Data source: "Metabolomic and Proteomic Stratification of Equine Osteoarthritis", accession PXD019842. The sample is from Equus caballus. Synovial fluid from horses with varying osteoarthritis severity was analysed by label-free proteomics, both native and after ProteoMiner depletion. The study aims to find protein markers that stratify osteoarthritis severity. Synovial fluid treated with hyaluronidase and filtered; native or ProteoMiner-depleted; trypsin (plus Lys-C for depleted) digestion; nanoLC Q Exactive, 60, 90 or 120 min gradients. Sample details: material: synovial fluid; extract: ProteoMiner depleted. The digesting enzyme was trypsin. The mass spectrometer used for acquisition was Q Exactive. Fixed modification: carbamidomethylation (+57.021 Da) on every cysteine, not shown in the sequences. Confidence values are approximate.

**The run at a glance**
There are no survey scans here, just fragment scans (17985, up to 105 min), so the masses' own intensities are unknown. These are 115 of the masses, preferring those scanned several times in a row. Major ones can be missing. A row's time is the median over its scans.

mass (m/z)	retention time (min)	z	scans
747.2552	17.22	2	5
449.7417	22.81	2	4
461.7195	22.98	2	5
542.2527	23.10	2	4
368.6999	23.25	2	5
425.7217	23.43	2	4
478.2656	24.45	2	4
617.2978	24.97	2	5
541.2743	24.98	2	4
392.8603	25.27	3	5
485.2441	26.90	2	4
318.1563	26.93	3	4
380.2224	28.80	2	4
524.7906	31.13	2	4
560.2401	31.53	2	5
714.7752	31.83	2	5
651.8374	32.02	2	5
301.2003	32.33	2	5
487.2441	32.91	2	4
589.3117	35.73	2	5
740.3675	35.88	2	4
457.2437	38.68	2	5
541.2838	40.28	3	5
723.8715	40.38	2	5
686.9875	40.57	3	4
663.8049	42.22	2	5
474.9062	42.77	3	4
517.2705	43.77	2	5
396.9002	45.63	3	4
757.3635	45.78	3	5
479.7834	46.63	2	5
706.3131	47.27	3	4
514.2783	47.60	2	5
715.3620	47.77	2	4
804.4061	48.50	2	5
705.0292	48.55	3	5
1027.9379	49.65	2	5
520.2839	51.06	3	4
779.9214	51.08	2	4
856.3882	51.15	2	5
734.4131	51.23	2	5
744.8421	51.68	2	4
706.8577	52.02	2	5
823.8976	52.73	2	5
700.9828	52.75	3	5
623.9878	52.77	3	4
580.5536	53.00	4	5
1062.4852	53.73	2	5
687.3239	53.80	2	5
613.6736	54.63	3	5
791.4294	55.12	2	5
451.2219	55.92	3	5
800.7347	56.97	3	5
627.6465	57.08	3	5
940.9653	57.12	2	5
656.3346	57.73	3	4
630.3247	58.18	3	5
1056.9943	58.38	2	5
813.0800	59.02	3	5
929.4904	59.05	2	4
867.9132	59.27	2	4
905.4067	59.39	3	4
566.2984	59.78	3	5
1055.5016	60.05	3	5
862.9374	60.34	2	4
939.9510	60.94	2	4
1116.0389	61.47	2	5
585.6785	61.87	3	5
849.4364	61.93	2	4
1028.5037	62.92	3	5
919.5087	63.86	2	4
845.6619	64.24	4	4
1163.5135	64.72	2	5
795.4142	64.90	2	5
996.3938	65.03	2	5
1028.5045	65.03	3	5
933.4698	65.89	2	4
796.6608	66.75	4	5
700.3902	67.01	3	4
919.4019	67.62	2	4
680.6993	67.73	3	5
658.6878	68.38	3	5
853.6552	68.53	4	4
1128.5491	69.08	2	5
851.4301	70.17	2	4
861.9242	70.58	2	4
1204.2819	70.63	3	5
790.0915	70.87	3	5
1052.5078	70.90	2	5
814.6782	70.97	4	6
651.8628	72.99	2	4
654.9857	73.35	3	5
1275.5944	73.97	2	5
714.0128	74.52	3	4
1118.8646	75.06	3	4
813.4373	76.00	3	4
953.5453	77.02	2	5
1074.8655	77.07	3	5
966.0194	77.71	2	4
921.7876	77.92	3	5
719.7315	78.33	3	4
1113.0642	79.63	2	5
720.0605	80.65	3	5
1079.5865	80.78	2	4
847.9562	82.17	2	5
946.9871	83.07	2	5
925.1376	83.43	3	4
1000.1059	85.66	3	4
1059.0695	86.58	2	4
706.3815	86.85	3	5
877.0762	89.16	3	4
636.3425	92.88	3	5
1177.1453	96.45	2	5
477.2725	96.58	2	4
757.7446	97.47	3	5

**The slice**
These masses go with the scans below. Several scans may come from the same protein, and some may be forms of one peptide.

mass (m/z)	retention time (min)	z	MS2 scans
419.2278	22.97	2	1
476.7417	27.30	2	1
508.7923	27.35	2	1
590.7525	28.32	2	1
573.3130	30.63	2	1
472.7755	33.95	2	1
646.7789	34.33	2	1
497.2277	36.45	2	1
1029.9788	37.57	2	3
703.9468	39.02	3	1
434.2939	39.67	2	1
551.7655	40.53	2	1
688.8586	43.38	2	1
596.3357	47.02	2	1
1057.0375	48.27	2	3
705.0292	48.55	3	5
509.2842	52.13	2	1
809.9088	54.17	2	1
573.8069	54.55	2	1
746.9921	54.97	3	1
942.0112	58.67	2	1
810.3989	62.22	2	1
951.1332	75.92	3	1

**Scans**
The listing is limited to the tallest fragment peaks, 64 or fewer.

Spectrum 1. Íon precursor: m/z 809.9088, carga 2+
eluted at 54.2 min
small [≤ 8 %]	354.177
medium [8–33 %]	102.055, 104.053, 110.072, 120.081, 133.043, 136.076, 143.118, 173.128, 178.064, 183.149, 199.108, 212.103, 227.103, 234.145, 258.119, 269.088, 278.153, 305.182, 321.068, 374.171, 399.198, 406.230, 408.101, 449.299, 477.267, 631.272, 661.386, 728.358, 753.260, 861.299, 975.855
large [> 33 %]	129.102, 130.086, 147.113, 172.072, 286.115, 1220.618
Ranking:
  NGNLPEFGEAIATASK	almost certain
From: Talin 1 (TLN1, A0A9L0T6A2)
Marked peaks:
  147.113 y1
  234.145 y2
  305.182 y3
  406.230 y4
  477.267 y5
  661.386 y7
  1220.618 y12
  172.072 b2
  286.115 b3
  399.198 b4
  129.102 y1-H2O
  130.086 y1-NH3
  269.088 b3-NH3
  258.119 a3
  199.108 int. PE-CO
  227.103 int. PE
  374.171 int. PEF
  631.272 int. PEFGEA
  102.055 imm E
  120.081 imm F

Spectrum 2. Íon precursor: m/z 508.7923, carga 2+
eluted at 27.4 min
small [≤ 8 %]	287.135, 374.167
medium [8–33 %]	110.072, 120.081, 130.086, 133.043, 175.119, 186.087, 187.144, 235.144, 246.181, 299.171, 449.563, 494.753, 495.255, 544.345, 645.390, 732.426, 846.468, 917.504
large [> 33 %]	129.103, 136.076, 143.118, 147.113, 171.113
Ranking:
  VANSTANLVK	almost certain
From: Talin 1 (TLN1, A0A9L0T6A2)
Marked peaks:
  147.113 y1
  246.181 y2
  544.345 y5
  645.390 y6
  732.426 y7
  846.468 y8
  917.504 y9
  171.113 b2
  129.103 y1-H2O
  130.086 y1-NH3
  143.118 a2
  186.087 int. AN
  287.135 int. TAN
  299.171 int. ANL
  374.167 int. ANST

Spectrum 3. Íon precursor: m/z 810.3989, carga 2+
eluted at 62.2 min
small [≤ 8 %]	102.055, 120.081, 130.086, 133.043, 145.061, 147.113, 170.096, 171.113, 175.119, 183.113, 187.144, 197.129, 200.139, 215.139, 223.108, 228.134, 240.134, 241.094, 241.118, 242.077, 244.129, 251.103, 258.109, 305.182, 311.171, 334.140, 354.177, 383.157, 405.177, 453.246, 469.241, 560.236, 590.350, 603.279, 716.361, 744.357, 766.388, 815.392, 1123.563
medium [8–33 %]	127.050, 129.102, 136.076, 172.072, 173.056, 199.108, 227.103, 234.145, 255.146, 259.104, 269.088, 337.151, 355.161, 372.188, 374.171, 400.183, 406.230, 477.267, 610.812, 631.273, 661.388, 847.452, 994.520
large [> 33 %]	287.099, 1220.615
Against scan 1, this peptide measures about 0.98 Da heavier. Shared peaks include that scan's y1, y2, y3, y4, y5, y7 and y12. Moved by the same mass: that scan's b2 to 173.056, b3 to 287.099, b4 to 400.183.
Ranking:
  N[Deamidated]GNLPEFGEAIATASK	highly likely
  NGN[Deamidated]LPEFGEAIATASK	less likely
From: Talin 1 (TLN1, A0A9L0T6A2)
Marked peaks under the best match:
  147.113 y1
  234.145 y2
  305.182 y3
  406.230 y4
  477.267 y5
  590.350 y6
  661.388 y7
  847.452 y9
  994.520 y10
  1123.563 y11
  1220.615 y12
  610.812 y12++
  173.056 b2
  287.099 b3
  400.183 b4
  129.102 y1-H2O
  130.086 y1-NH3
  269.088 b3-H2O
  383.157 b4-NH3
  145.061 a2
  259.104 a3
  372.188 a4
  172.072 int. GN
  199.108 int. PE-CO
  200.139 int. NL-CO
  227.103 int. PE
  228.134 int. NL
  244.129 int. ATA
  258.109 int. GEA
  334.140 int. EFG
  374.171 int. PEF
  405.177 int. FGEA
  560.236 int. PEFGE
  631.273 int. PEFGEA
  102.055 imm E
  120.081 imm F

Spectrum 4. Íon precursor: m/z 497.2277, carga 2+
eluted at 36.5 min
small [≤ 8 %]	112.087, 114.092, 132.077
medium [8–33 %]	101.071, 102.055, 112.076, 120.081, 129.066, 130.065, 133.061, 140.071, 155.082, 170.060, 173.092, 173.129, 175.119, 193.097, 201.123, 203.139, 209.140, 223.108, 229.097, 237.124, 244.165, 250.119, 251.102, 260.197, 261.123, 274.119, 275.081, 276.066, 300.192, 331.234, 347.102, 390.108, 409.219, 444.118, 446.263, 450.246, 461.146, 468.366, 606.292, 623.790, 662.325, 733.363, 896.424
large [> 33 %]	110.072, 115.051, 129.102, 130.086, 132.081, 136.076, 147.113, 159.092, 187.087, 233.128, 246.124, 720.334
Ranking:
  SWNCDALK	almost certain
From: Immunoglobulin heavy constant mu (IGHM, H9GZQ9)
Marked peaks:
  147.113 y1
  260.197 y2
  331.234 y3
  446.263 y4
  606.292 y5
  720.334 y6
  274.119 b2
  129.102 y1-H2O
  130.086 y1-NH3
  246.124 a2
  347.102 int. CDA
  390.108 int. NCD
  461.146 int. NCDA
  159.092 imm W

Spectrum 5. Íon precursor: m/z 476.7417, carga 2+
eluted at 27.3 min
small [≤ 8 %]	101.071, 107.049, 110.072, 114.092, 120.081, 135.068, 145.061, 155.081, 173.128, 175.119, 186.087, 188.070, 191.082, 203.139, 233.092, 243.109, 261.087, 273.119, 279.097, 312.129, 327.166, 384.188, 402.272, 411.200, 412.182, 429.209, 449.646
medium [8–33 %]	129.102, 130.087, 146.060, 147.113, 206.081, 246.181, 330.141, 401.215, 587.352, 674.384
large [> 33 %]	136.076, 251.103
Ranking:
  DYSGQGVVK	almost certain
From: WD repeat-containing protein 1 (WDR1, F6Z8W0)
Marked peaks:
  147.113 y1
  246.181 y2
  402.272 y4
  587.352 y6
  674.384 y7
  279.097 b2
  129.102 y1-H2O
  130.087 y1-NH3
  261.087 b2-H2O
  251.103 a2
  145.061 int. SG
  186.087 int. GQ
  243.109 int. GQG
  273.119 int. SGQ
  330.141 int. SGQG
  101.071 imm Q
  136.076 imm Y

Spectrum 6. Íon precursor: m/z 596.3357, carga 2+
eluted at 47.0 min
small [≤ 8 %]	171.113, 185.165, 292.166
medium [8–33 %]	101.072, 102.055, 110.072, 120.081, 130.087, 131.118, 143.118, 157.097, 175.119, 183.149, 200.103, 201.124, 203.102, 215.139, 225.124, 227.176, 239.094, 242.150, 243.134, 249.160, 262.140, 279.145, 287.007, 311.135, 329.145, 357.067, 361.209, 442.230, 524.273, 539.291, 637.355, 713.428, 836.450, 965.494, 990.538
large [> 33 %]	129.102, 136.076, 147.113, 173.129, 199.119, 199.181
Ranking:
  LLEAQIYVDK	almost certain
From: Interferon induced protein with tetratricopeptide repeats 3 (IFIT3, F6RN56)
Marked peaks:
  147.113 y1
  262.140 y2
  361.209 y3
  524.273 y4
  637.355 y5
  836.450 y7
  965.494 y8
  227.176 b2
  129.102 y1-H2O
  130.087 y1-NH3
  199.181 a2
  311.135 int. EAQ-H2O
  329.145 int. EAQ
  442.230 int. LEAQ
  101.072 imm Q
  102.055 imm E
  136.076 imm Y

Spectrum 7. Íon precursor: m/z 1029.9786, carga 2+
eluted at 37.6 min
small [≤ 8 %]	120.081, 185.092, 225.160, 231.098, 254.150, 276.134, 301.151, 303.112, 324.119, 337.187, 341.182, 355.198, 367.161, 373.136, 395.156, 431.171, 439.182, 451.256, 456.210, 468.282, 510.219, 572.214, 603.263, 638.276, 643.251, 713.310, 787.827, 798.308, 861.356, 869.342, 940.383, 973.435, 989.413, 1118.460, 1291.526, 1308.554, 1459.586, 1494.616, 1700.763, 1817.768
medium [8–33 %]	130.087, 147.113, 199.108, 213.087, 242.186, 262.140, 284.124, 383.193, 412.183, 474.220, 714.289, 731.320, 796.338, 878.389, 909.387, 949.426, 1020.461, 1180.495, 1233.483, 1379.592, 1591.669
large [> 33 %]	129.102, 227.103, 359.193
Ranking:
  LKPEPDAQCAAFQEDPDK	almost certain
From: Albumin (ALB, P35747)
Marked peaks:
  147.113 y1
  262.140 y2
  359.193 y3
  474.220 y4
  603.263 y5
  731.320 y6
  878.389 y7
  949.426 y8
  1020.461 y9
  1180.495 y10
  1308.554 y11
  1379.592 y12
  1494.616 y13
  1591.669 y14
  796.338 y14++
  1817.768 y16
  909.387 y16++
  973.435 y17++
  242.186 b2
  468.282 b4
  1700.763 b15
  129.102 y1-H2O
  130.087 y1-NH3
  341.182 y3-H2O
  456.210 y4-H2O
  713.310 y6-H2O
  714.289 y6-NH3
  861.356 y7-NH3
  1291.526 y11-NH3
  787.827 y14-NH3++
  225.160 b2-NH3
  451.256 b4-NH3
  185.092 int. PD-CO
  199.108 int. PE-CO
  213.087 int. PD
  227.103 int. PE
  276.134 int. FQ
  284.124 int. PDA
  303.112 int. CAA
  337.187 int. KPE-H2O
  355.198 int. KPE
  373.136 int. QED
  412.183 int. PDAQ
  431.171 int. AQCA
  439.182 int. PEPD
  510.219 int. PEPDA
  572.214 int. PDAQC
  638.276 int. PEPDAQ
  643.251 int. PDAQCA
  120.081 imm F

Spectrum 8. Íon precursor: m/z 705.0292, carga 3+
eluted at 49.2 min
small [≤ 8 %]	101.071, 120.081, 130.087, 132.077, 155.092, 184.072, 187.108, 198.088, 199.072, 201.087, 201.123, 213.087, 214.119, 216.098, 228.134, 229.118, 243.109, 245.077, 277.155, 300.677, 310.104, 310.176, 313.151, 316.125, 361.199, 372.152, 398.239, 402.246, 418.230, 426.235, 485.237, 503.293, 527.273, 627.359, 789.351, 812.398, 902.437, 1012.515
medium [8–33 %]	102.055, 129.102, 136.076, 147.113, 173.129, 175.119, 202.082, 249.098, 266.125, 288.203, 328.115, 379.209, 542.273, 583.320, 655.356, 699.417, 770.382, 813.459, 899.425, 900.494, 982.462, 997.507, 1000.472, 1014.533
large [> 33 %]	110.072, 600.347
Ranking:
  HQLYIDETVNSNVPTNIR	almost certain
From: Fibrinogen beta chain (FGB, F6PH38)
Marked peaks:
  175.119 y1
  288.203 y2
  402.246 y3
  503.293 y4
  600.347 y5
  300.677 y5++
  699.417 y6
  813.459 y7
  900.494 y8
  1014.533 y9
  266.125 b2
  379.209 b3
  542.273 b4
  655.356 b5
  770.382 b6
  899.425 b7
  1000.472 b8
  583.320 y5-NH3
  997.507 y9-NH3
  249.098 b2-NH3
  361.199 b3-H2O
  982.462 b8-H2O
  627.359 a5
  173.129 int. TV-CO
  184.072 int. NS-H2O
  198.088 int. TN-H2O
  201.123 int. TV
  202.082 int. NS
  214.119 int. VN
  216.098 int. TN
  228.134 int. NI
  229.118 int. ID
  245.077 int. DE
  277.155 int. LY
  313.151 int. PTN
  316.125 int. NSN
  426.235 int. PTNI
  101.071 imm Q
  102.055 imm E
  110.072 imm H
  136.076 imm Y

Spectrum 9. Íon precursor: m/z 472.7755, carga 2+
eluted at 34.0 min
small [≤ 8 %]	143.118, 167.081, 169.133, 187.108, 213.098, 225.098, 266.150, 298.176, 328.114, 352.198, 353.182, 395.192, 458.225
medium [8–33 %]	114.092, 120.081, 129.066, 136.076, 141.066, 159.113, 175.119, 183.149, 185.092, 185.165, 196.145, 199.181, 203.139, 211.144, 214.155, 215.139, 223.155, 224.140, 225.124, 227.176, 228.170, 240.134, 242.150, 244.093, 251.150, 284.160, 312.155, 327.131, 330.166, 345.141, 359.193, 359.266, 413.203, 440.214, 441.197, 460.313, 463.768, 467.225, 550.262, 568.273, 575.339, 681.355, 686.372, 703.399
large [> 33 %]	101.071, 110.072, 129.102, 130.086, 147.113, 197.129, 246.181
Ranking:
  QLQDTLVK	almost certain
From: Fibrinogen beta chain (FGB, F6PH38)
Marked peaks:
  147.113 y1
  246.181 y2
  359.266 y3
  460.313 y4
  575.339 y5
  703.399 y6
  242.150 b2
  129.102 y1-H2O
  130.086 y1-NH3
  228.170 y2-H2O
  686.372 y6-NH3
  224.140 b2-H2O
  225.124 b2-NH3
  353.182 b3-NH3
  467.225 b4-H2O
  568.273 b5-H2O
  681.355 b6-H2O
  101.071 a1
  214.155 a2
  463.768 parent-H2O++
  197.129 int. TL-H2O
  215.139 int. TL
  244.093 int. QD
  312.155 int. DTL-H2O
  327.131 int. QDT-H2O
  330.166 int. DTL
  345.141 int. QDT
  458.225 int. LQDT

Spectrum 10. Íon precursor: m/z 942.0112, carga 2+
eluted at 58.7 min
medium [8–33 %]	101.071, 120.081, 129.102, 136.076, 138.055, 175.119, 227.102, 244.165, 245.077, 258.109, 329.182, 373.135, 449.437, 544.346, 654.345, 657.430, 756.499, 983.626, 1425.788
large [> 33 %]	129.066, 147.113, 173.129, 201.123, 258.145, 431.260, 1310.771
Ranking: none found

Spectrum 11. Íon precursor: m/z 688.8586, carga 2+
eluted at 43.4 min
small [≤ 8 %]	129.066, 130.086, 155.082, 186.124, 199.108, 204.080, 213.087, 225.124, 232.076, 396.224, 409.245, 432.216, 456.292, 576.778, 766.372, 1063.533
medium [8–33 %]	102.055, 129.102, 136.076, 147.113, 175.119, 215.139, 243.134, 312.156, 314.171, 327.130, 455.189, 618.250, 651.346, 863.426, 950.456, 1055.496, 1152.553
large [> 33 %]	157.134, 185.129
Ranking:
  AIELSPDNQYVK	almost certain
From: Interferon induced protein with tetratricopeptide repeats 3 (IFIT3, F6RN56)
Marked peaks:
  147.113 y1
  409.245 y3
  651.346 y5
  766.372 y6
  863.426 y7
  432.216 y7++
  950.456 y8
  1063.533 y9
  185.129 b2
  314.171 b3
  129.102 y1-H2O
  130.086 y1-NH3
  157.134 a2
  213.087 int. PD
  215.139 int. IE-CO
  225.124 int. IE-H2O
  243.134 int. IE
  327.130 int. PDN
  455.189 int. PDNQ
  618.250 int. PDNQY
  102.055 imm E
  136.076 imm Y

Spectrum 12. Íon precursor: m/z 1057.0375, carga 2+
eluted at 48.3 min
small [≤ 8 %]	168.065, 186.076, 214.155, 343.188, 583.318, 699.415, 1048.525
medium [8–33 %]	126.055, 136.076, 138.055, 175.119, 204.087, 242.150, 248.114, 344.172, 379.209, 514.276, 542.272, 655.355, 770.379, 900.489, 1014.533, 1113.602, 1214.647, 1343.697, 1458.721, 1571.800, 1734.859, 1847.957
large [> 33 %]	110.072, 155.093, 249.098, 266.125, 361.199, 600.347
Same neutral mass as scan 8, in a different charge state. Recurring here: that scan's b4, b5, b6, y1, y5, y6, y8 and y9.
Ranking:
  HQLYIDETVNSNVPTNIR	almost certain
From: Fibrinogen beta chain (FGB, F6PH38)
Marked peaks:
  175.119 y1
  600.347 y5
  699.415 y6
  900.489 y8
  1014.533 y9
  1113.602 y10
  1214.647 y11
  1343.697 y12
  1458.721 y13
  1571.800 y14
  1734.859 y15
  1847.957 y16
  266.125 b2
  379.209 b3
  542.272 b4
  655.355 b5
  770.379 b6
  583.318 y5-NH3
  248.114 b2-H2O
  249.098 b2-NH3
  361.199 b3-H2O
  514.276 a4
  1048.525 parent-NH3++
  214.155 int. QL-CO
  242.150 int. QL
  110.072 imm H
  136.076 imm Y

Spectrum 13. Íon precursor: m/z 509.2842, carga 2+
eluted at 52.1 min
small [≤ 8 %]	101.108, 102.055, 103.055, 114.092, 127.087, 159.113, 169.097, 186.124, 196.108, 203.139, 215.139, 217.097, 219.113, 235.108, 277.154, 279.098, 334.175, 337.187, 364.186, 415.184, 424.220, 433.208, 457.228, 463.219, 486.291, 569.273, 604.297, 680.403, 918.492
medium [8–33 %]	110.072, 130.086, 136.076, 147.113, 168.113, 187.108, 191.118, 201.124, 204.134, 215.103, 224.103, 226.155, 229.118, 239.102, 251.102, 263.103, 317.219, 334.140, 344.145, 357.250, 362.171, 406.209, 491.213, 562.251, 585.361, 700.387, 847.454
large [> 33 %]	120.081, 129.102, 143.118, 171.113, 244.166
Ranking:
  VAFDVEIPK	almost certain
From: Inter-alpha-trypsin inhibitor heavy chain H1 (ITIH1, A0A9L0S1S1)
Marked peaks:
  147.113 y1
  244.166 y2
  357.250 y3
  486.291 y4
  585.361 y5
  700.387 y6
  847.454 y7
  918.492 y8
  171.113 b2
  433.208 b4
  129.102 y1-H2O
  130.086 y1-NH3
  226.155 y2-H2O
  143.118 a2
  187.108 int. DV-CO
  191.118 int. AF-CO
  201.124 int. VE-CO
  215.103 int. DV
  219.113 int. AF
  229.118 int. VE
  235.108 int. FD-CO
  263.103 int. FD
  334.140 int. AFD
  344.145 int. DVE
  362.171 int. FDV
  457.228 int. DVEI
  491.213 int. FDVE
  101.108 imm K
  102.055 imm E
  120.081 imm F

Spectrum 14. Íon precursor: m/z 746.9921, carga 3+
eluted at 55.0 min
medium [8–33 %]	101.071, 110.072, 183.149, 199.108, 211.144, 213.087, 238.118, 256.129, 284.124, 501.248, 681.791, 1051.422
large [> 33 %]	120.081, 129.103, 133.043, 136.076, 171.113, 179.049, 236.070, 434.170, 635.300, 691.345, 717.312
Ranking:
  APDAGGCVHADPDLGVLCPTGC	highly likely
From: Fibrinogen beta chain (FGB, F6PH38)
Marked peaks:
  179.049 y1
  236.070 y2
  434.170 y4
  284.124 b3
  1051.422 b11
  717.312 b15++
  256.129 a3
  171.113 int. LG
  199.108 int. PT
  213.087 int. PD
  110.072 imm H
  133.043 imm C(cam)

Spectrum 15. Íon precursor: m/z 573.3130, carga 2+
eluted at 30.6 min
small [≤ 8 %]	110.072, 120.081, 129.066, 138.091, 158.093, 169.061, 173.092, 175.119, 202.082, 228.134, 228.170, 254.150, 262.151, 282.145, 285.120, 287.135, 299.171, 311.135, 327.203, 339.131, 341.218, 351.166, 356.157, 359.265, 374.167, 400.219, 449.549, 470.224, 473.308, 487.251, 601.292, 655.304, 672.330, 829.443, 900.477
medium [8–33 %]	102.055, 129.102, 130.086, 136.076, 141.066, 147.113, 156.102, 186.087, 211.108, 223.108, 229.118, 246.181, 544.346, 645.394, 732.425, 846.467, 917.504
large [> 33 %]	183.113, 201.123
Against scan 2, this peptide measures about 129.04 Da heavier. Shared peaks include scan 2's y1, y2, y5, y6, y7, y8 and y9.
Ranking:
  EVANSTANLVK	almost certain
From: Talin 1 (TLN1, A0A9L0T6A2)
Marked peaks:
  147.113 y1
  246.181 y2
  359.265 y3
  473.308 y4
  544.346 y5
  645.394 y6
  732.425 y7
  846.467 y8
  917.504 y9
  229.118 b2
  129.102 y1-H2O
  130.086 y1-NH3
  228.170 y2-H2O
  829.443 y8-NH3
  900.477 y9-NH3
  211.108 b2-H2O
  282.145 b3-H2O
  655.304 b7-H2O
  102.055 a1
  201.123 a2
  158.093 int. AN-CO
  173.092 int. TA
  186.087 int. AN
  202.082 int. NS
  228.134 int. NL
  287.135 int. TAN
  299.171 int. ANL
  327.203 int. NLV
  374.167 int. ANST
  400.219 int. TANL

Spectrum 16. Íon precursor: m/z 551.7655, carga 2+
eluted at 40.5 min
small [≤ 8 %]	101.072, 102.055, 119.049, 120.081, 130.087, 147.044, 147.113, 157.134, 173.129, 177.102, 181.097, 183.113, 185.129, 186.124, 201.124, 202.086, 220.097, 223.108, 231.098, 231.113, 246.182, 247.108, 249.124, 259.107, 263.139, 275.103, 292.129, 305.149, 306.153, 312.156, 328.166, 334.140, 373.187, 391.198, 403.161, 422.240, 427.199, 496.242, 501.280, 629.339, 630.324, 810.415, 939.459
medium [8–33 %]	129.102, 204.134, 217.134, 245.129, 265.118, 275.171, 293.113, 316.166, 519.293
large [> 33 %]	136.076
Ranking:
  YEYQPFAGK	almost certain
From: WD repeat-containing protein 1 (WDR1, F6Z8W0)
Marked peaks:
  147.113 y1
  204.134 y2
  275.171 y3
  422.240 y4
  519.293 y5
  810.415 y7
  939.459 y8
  293.113 b2
  129.102 y1-H2O
  130.087 y1-NH3
  186.124 y2-H2O
  630.324 y6-NH3
  275.103 b2-H2O
  265.118 a2
  217.134 int. PF-CO
  245.129 int. PF
  292.129 int. YQ
  316.166 int. PFA
  373.187 int. QPF
  101.072 imm Q
  102.055 imm E
  120.081 imm F
  136.076 imm Y

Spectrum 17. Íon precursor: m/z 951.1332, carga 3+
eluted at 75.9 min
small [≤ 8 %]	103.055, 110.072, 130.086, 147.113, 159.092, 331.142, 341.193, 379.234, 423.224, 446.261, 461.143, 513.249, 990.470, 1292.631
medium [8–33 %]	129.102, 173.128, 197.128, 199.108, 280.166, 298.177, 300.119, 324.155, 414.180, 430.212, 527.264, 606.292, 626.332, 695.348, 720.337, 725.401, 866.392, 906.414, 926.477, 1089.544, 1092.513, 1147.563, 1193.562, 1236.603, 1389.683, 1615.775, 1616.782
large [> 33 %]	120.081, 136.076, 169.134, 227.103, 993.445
Relative to scan 4, the neutral mass is about 1857.94 Da heavier. The peaks in common include scan 4's y1, y4, y5 and y6.
Ranking:
  VPVGCLVSNYFPEPVTVSWNCDALK	almost certain
From: Immunoglobulin heavy constant mu (IGHM, H9GZQ9)
Marked peaks:
  147.113 y1
  446.261 y4
  606.292 y5
  720.337 y6
  906.414 y7
  993.445 y8
  1092.513 y9
  1193.562 y10
  1292.631 y11
  1389.683 y12
  695.348 y12++
  1615.775 y14
  197.128 b2
  513.249 b5
  626.332 b6
  725.401 b7
  926.477 b9
  1089.544 b10
  1236.603 b11
  129.102 y1-H2O
  130.086 y1-NH3
  169.134 a2
  199.108 int. PE-CO
  227.103 int. PE
  280.166 int. PVT-H2O
  298.177 int. PVT
  324.155 int. PEP
  331.142 int. GCL
  414.180 int. PVGC
  423.224 int. PEPV
  430.212 int. VGCL
  461.143 int. NCDA
  527.264 int. PVGCL
  120.081 imm F
  136.076 imm Y
  159.092 imm W
  1616.782 y14 M+1

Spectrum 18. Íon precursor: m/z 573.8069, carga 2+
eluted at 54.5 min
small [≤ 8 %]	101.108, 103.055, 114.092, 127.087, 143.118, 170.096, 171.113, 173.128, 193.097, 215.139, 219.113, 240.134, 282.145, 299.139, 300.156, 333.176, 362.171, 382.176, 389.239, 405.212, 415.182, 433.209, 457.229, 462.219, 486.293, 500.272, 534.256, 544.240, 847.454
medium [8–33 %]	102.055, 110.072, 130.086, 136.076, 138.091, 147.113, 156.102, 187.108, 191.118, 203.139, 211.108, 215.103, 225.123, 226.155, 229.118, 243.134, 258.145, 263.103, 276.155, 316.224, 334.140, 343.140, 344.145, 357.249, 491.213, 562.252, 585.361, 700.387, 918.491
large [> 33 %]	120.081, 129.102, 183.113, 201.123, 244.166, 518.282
Compared with scan 13, this peptide measures about 129.05 Da heavier. The peaks in common include scan 13's y1, y2, y3, y4, y5, y6, y7 and y8. Shifted by that mass: that scan's b2 to 300.156 (b3 here), b4 to 562.252 (b5 here).
Ranking:
  EVAFDVEIPK	almost certain
From: Inter-alpha-trypsin inhibitor heavy chain H1 (ITIH1, A0A9L0S1S1)
Marked peaks:
  147.113 y1
  244.166 y2
  357.249 y3
  486.293 y4
  585.361 y5
  700.387 y6
  847.454 y7
  918.491 y8
  229.118 b2
  300.156 b3
  562.252 b5
  129.102 y1-H2O
  130.086 y1-NH3
  226.155 y2-H2O
  211.108 b2-H2O
  282.145 b3-H2O
  544.240 b5-H2O
  102.055 a1
  201.123 a2
  534.256 a5
  143.118 int. VA-CO
  171.113 int. VA
  187.108 int. DV-CO
  191.118 int. AF-CO
  215.103 int. DV
  215.139 int. EI-CO
  219.113 int. AF
  225.123 int. EI-H2O
  243.134 int. EI
  263.103 int. FD
  334.140 int. AFD
  344.145 int. DVE
  362.171 int. FDV
  433.209 int. VAFD
  457.229 int. DVEI
  491.213 int. FDVE
  101.108 imm K
  120.081 imm F

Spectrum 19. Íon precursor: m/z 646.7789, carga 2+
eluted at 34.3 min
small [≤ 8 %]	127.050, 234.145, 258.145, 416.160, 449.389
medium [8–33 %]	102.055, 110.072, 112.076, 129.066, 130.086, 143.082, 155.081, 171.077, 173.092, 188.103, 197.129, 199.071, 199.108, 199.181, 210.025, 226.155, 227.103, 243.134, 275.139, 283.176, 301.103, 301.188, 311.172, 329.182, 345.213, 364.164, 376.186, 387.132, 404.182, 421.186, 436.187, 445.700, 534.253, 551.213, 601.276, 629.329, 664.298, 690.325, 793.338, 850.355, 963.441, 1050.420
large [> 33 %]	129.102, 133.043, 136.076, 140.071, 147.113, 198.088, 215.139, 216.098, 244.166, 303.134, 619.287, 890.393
Ranking:
  LECPEIDCEK	almost certain
From: Interferon induced protein with tetratricopeptide repeats 5 (IFIT5, A0A9L0TSZ4)
Marked peaks:
  147.113 y1
  436.187 y3
  551.213 y4
  664.298 y5
  793.338 y6
  890.393 y7
  445.700 y7++
  1050.420 y8
  243.134 b2
  129.102 y1-H2O
  130.086 y1-NH3
  258.145 y2-H2O
  215.139 a2
  387.132 int. ECP
  102.055 imm E
  133.043 imm C(cam)

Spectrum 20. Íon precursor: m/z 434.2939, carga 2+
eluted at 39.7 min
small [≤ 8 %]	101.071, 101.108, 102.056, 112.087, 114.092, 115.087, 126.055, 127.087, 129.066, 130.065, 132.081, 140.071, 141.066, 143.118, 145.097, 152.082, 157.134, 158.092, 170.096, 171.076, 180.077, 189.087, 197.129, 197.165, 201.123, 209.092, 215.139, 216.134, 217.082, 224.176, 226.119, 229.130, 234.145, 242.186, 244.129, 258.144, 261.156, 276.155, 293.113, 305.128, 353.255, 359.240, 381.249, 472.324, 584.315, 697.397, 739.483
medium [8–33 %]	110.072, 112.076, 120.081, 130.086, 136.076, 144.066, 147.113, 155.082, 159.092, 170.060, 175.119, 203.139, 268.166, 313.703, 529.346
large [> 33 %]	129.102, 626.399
Ranking:
  KLPGIIAR	almost certain
From: Histamine N-methyltransferase (HNMT, F7ATK9)
Marked peaks:
  175.119 y1
  359.240 y3
  472.324 y4
  529.346 y5
  626.399 y6
  313.703 y6++
  739.483 y7
  242.186 b2
  158.092 y1-NH3
  229.130 y2-NH3
  224.176 b2-H2O
  101.108 a1
  268.166 int. LPG
  381.249 int. LPGI
  112.087 imm R-NH3

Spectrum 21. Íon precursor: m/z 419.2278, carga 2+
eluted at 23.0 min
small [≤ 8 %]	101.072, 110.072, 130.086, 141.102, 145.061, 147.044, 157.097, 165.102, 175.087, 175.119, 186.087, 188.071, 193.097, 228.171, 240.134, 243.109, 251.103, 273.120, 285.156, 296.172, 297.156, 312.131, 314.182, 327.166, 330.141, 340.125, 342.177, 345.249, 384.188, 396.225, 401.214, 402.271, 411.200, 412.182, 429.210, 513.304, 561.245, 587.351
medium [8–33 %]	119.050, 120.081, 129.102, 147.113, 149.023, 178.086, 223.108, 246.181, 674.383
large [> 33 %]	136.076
Relative to scan 5, this peptide measures about 115.03 Da lighter. Recurring here: that scan's y1, y2, y4, y6 and y7.
Ranking:
  YSGQGVVK	almost certain
From: WD repeat-containing protein 1 (WDR1, F6Z8W0)
Marked peaks:
  147.113 y1
  246.181 y2
  345.249 y3
  402.271 y4
  587.351 y6
  674.383 y7
  251.103 b2
  129.102 y1-H2O
  130.086 y1-NH3
  228.171 y2-H2O
  513.304 y5-NH3
  223.108 a2
  145.061 int. SG
  157.097 int. GV
  186.087 int. GQ
  243.109 int. GQG
  273.120 int. SGQ
  285.156 int. QGV
  330.141 int. SGQG
  342.177 int. GQGV
  101.072 imm Q
  136.076 imm Y

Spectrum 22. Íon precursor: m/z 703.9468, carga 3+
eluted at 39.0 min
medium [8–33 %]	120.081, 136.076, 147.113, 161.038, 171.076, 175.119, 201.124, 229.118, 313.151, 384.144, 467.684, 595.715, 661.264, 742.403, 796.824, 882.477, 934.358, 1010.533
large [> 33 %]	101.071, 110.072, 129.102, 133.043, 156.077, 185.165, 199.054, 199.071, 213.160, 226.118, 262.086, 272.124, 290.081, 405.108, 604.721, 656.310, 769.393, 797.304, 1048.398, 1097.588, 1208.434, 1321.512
Ranking:
  CEDLDGVICGGHGTCSCGR	almost certain
From: Integrin beta-like protein 1 (ITGBL1, A0A9L0SZM1)
Marked peaks:
  175.119 y1
  797.304 y7
  934.358 y8
  467.684 y8++
  1048.398 y10
  1208.434 y11
  604.721 y11++
  1321.512 y12
  661.264 y12++
  796.824 y15++
  290.081 b2
  405.108 b3
  595.715 y11-H2O++
  133.043 a1
  262.086 a2
  185.165 int. VI-CO
  201.124 int. DL-CO
  213.160 int. VI
  229.118 int. DL
  272.124 int. DGV
  110.072 imm H

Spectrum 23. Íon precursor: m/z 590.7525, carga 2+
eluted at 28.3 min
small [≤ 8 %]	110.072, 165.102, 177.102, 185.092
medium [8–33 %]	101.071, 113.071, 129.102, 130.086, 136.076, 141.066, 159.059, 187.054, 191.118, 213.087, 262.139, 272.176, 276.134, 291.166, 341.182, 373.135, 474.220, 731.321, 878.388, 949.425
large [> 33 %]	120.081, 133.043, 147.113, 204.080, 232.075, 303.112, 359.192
Against scan 7, the neutral mass is about 878.45 Da lighter. Shared peaks include that scan's y1, y2, y3, y4, y6, y7 and y8.
Ranking:
  CAAFQEDPDK	almost certain
From: Albumin (ALB, P35747)
Marked peaks:
  147.113 y1
  262.139 y2
  359.192 y3
  474.220 y4
  731.321 y6
  878.388 y7
  949.425 y8
  232.075 b2
  303.112 b3
  129.102 y1-H2O
  130.086 y1-NH3
  341.182 y3-H2O
  133.043 a1
  204.080 a2
  185.092 int. DP-CO
  213.087 int. DP
  276.134 int. FQ
  373.135 int. QED
  101.071 imm Q
  120.081 imm F

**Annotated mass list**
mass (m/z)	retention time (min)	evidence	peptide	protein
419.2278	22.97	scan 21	YSGQGVVK	WDR1
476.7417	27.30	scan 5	DYSGQGVVK	WDR1
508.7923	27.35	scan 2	VANSTANLVK	TLN1
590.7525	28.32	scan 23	CAAFQEDPDK	ALB
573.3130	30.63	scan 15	EVANSTANLVK	TLN1
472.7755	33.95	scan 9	QLQDTLVK	FGB
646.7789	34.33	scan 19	LECPEIDCEK	IFIT5
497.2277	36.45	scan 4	SWNCDALK	IGHM
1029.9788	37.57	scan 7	LKPEPDAQCAAFQEDPDK	ALB
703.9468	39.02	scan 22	CEDLDGVICGGHGTCSCGR	ITGBL1
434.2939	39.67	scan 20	KLPGIIAR	HNMT
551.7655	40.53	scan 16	YEYQPFAGK	WDR1
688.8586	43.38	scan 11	AIELSPDNQYVK	IFIT3
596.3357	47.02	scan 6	LLEAQIYVDK	IFIT3
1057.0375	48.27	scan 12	HQLYIDETVNSNVPTNIR	FGB
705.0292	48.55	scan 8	HQLYIDETVNSNVPTNIR	FGB
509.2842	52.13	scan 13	VAFDVEIPK	ITIH1
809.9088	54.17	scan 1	NGNLPEFGEAIATASK	TLN1
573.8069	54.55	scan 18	EVAFDVEIPK	ITIH1
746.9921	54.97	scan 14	APDAGGCVHADPDLGVLCPTGC	FGB
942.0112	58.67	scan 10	unlabelled	-
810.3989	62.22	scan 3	N[Deamidated]GNLPEFGEAIATASK (site uncertain)	TLN1
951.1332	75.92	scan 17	VPVGCLVSNYFPEPVTVSWNCDALK	IGHM

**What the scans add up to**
- Scans 1, 2, 3 and 15: 3 peptides of Talin 1 (TLN1, A0A9L0T6A2). These scans cover residues 1416-1431 and 1531-1541 of its 2644 residues.
- Scans 4 and 17: 2 peptides of Immunoglobulin heavy constant mu (IGHM, H9GZQ9). These scans cover residues 152-176 of its 525 residues.
- Scans 5, 16 and 21: 3 peptides of WD repeat-containing protein 1 (WDR1, F6Z8W0). These scans cover residues 96-104 and 397-405 of its 606 residues.
- Scans 6 and 11: 2 peptides of Interferon induced protein with tetratricopeptide repeats 3 (IFIT3, F6RN56). These scans cover residues 118-127 and 209-220 of its 495 residues.
- Scans 7 and 23: 2 peptides of Albumin (ALB, P35747). These scans cover residues 139-156 of its 607 residues.
- Scans 8, 9, 12 and 14: 3 peptides of Fibrinogen beta chain (FGB, F6PH38). These scans cover residues 93-122 and 183-200 of its 495 residues.
- Scans 13 and 18: 2 peptides of Inter-alpha-trypsin inhibitor heavy chain H1 (ITIH1, A0A9L0S1S1). These scans cover residues 83-92 of its 908 residues.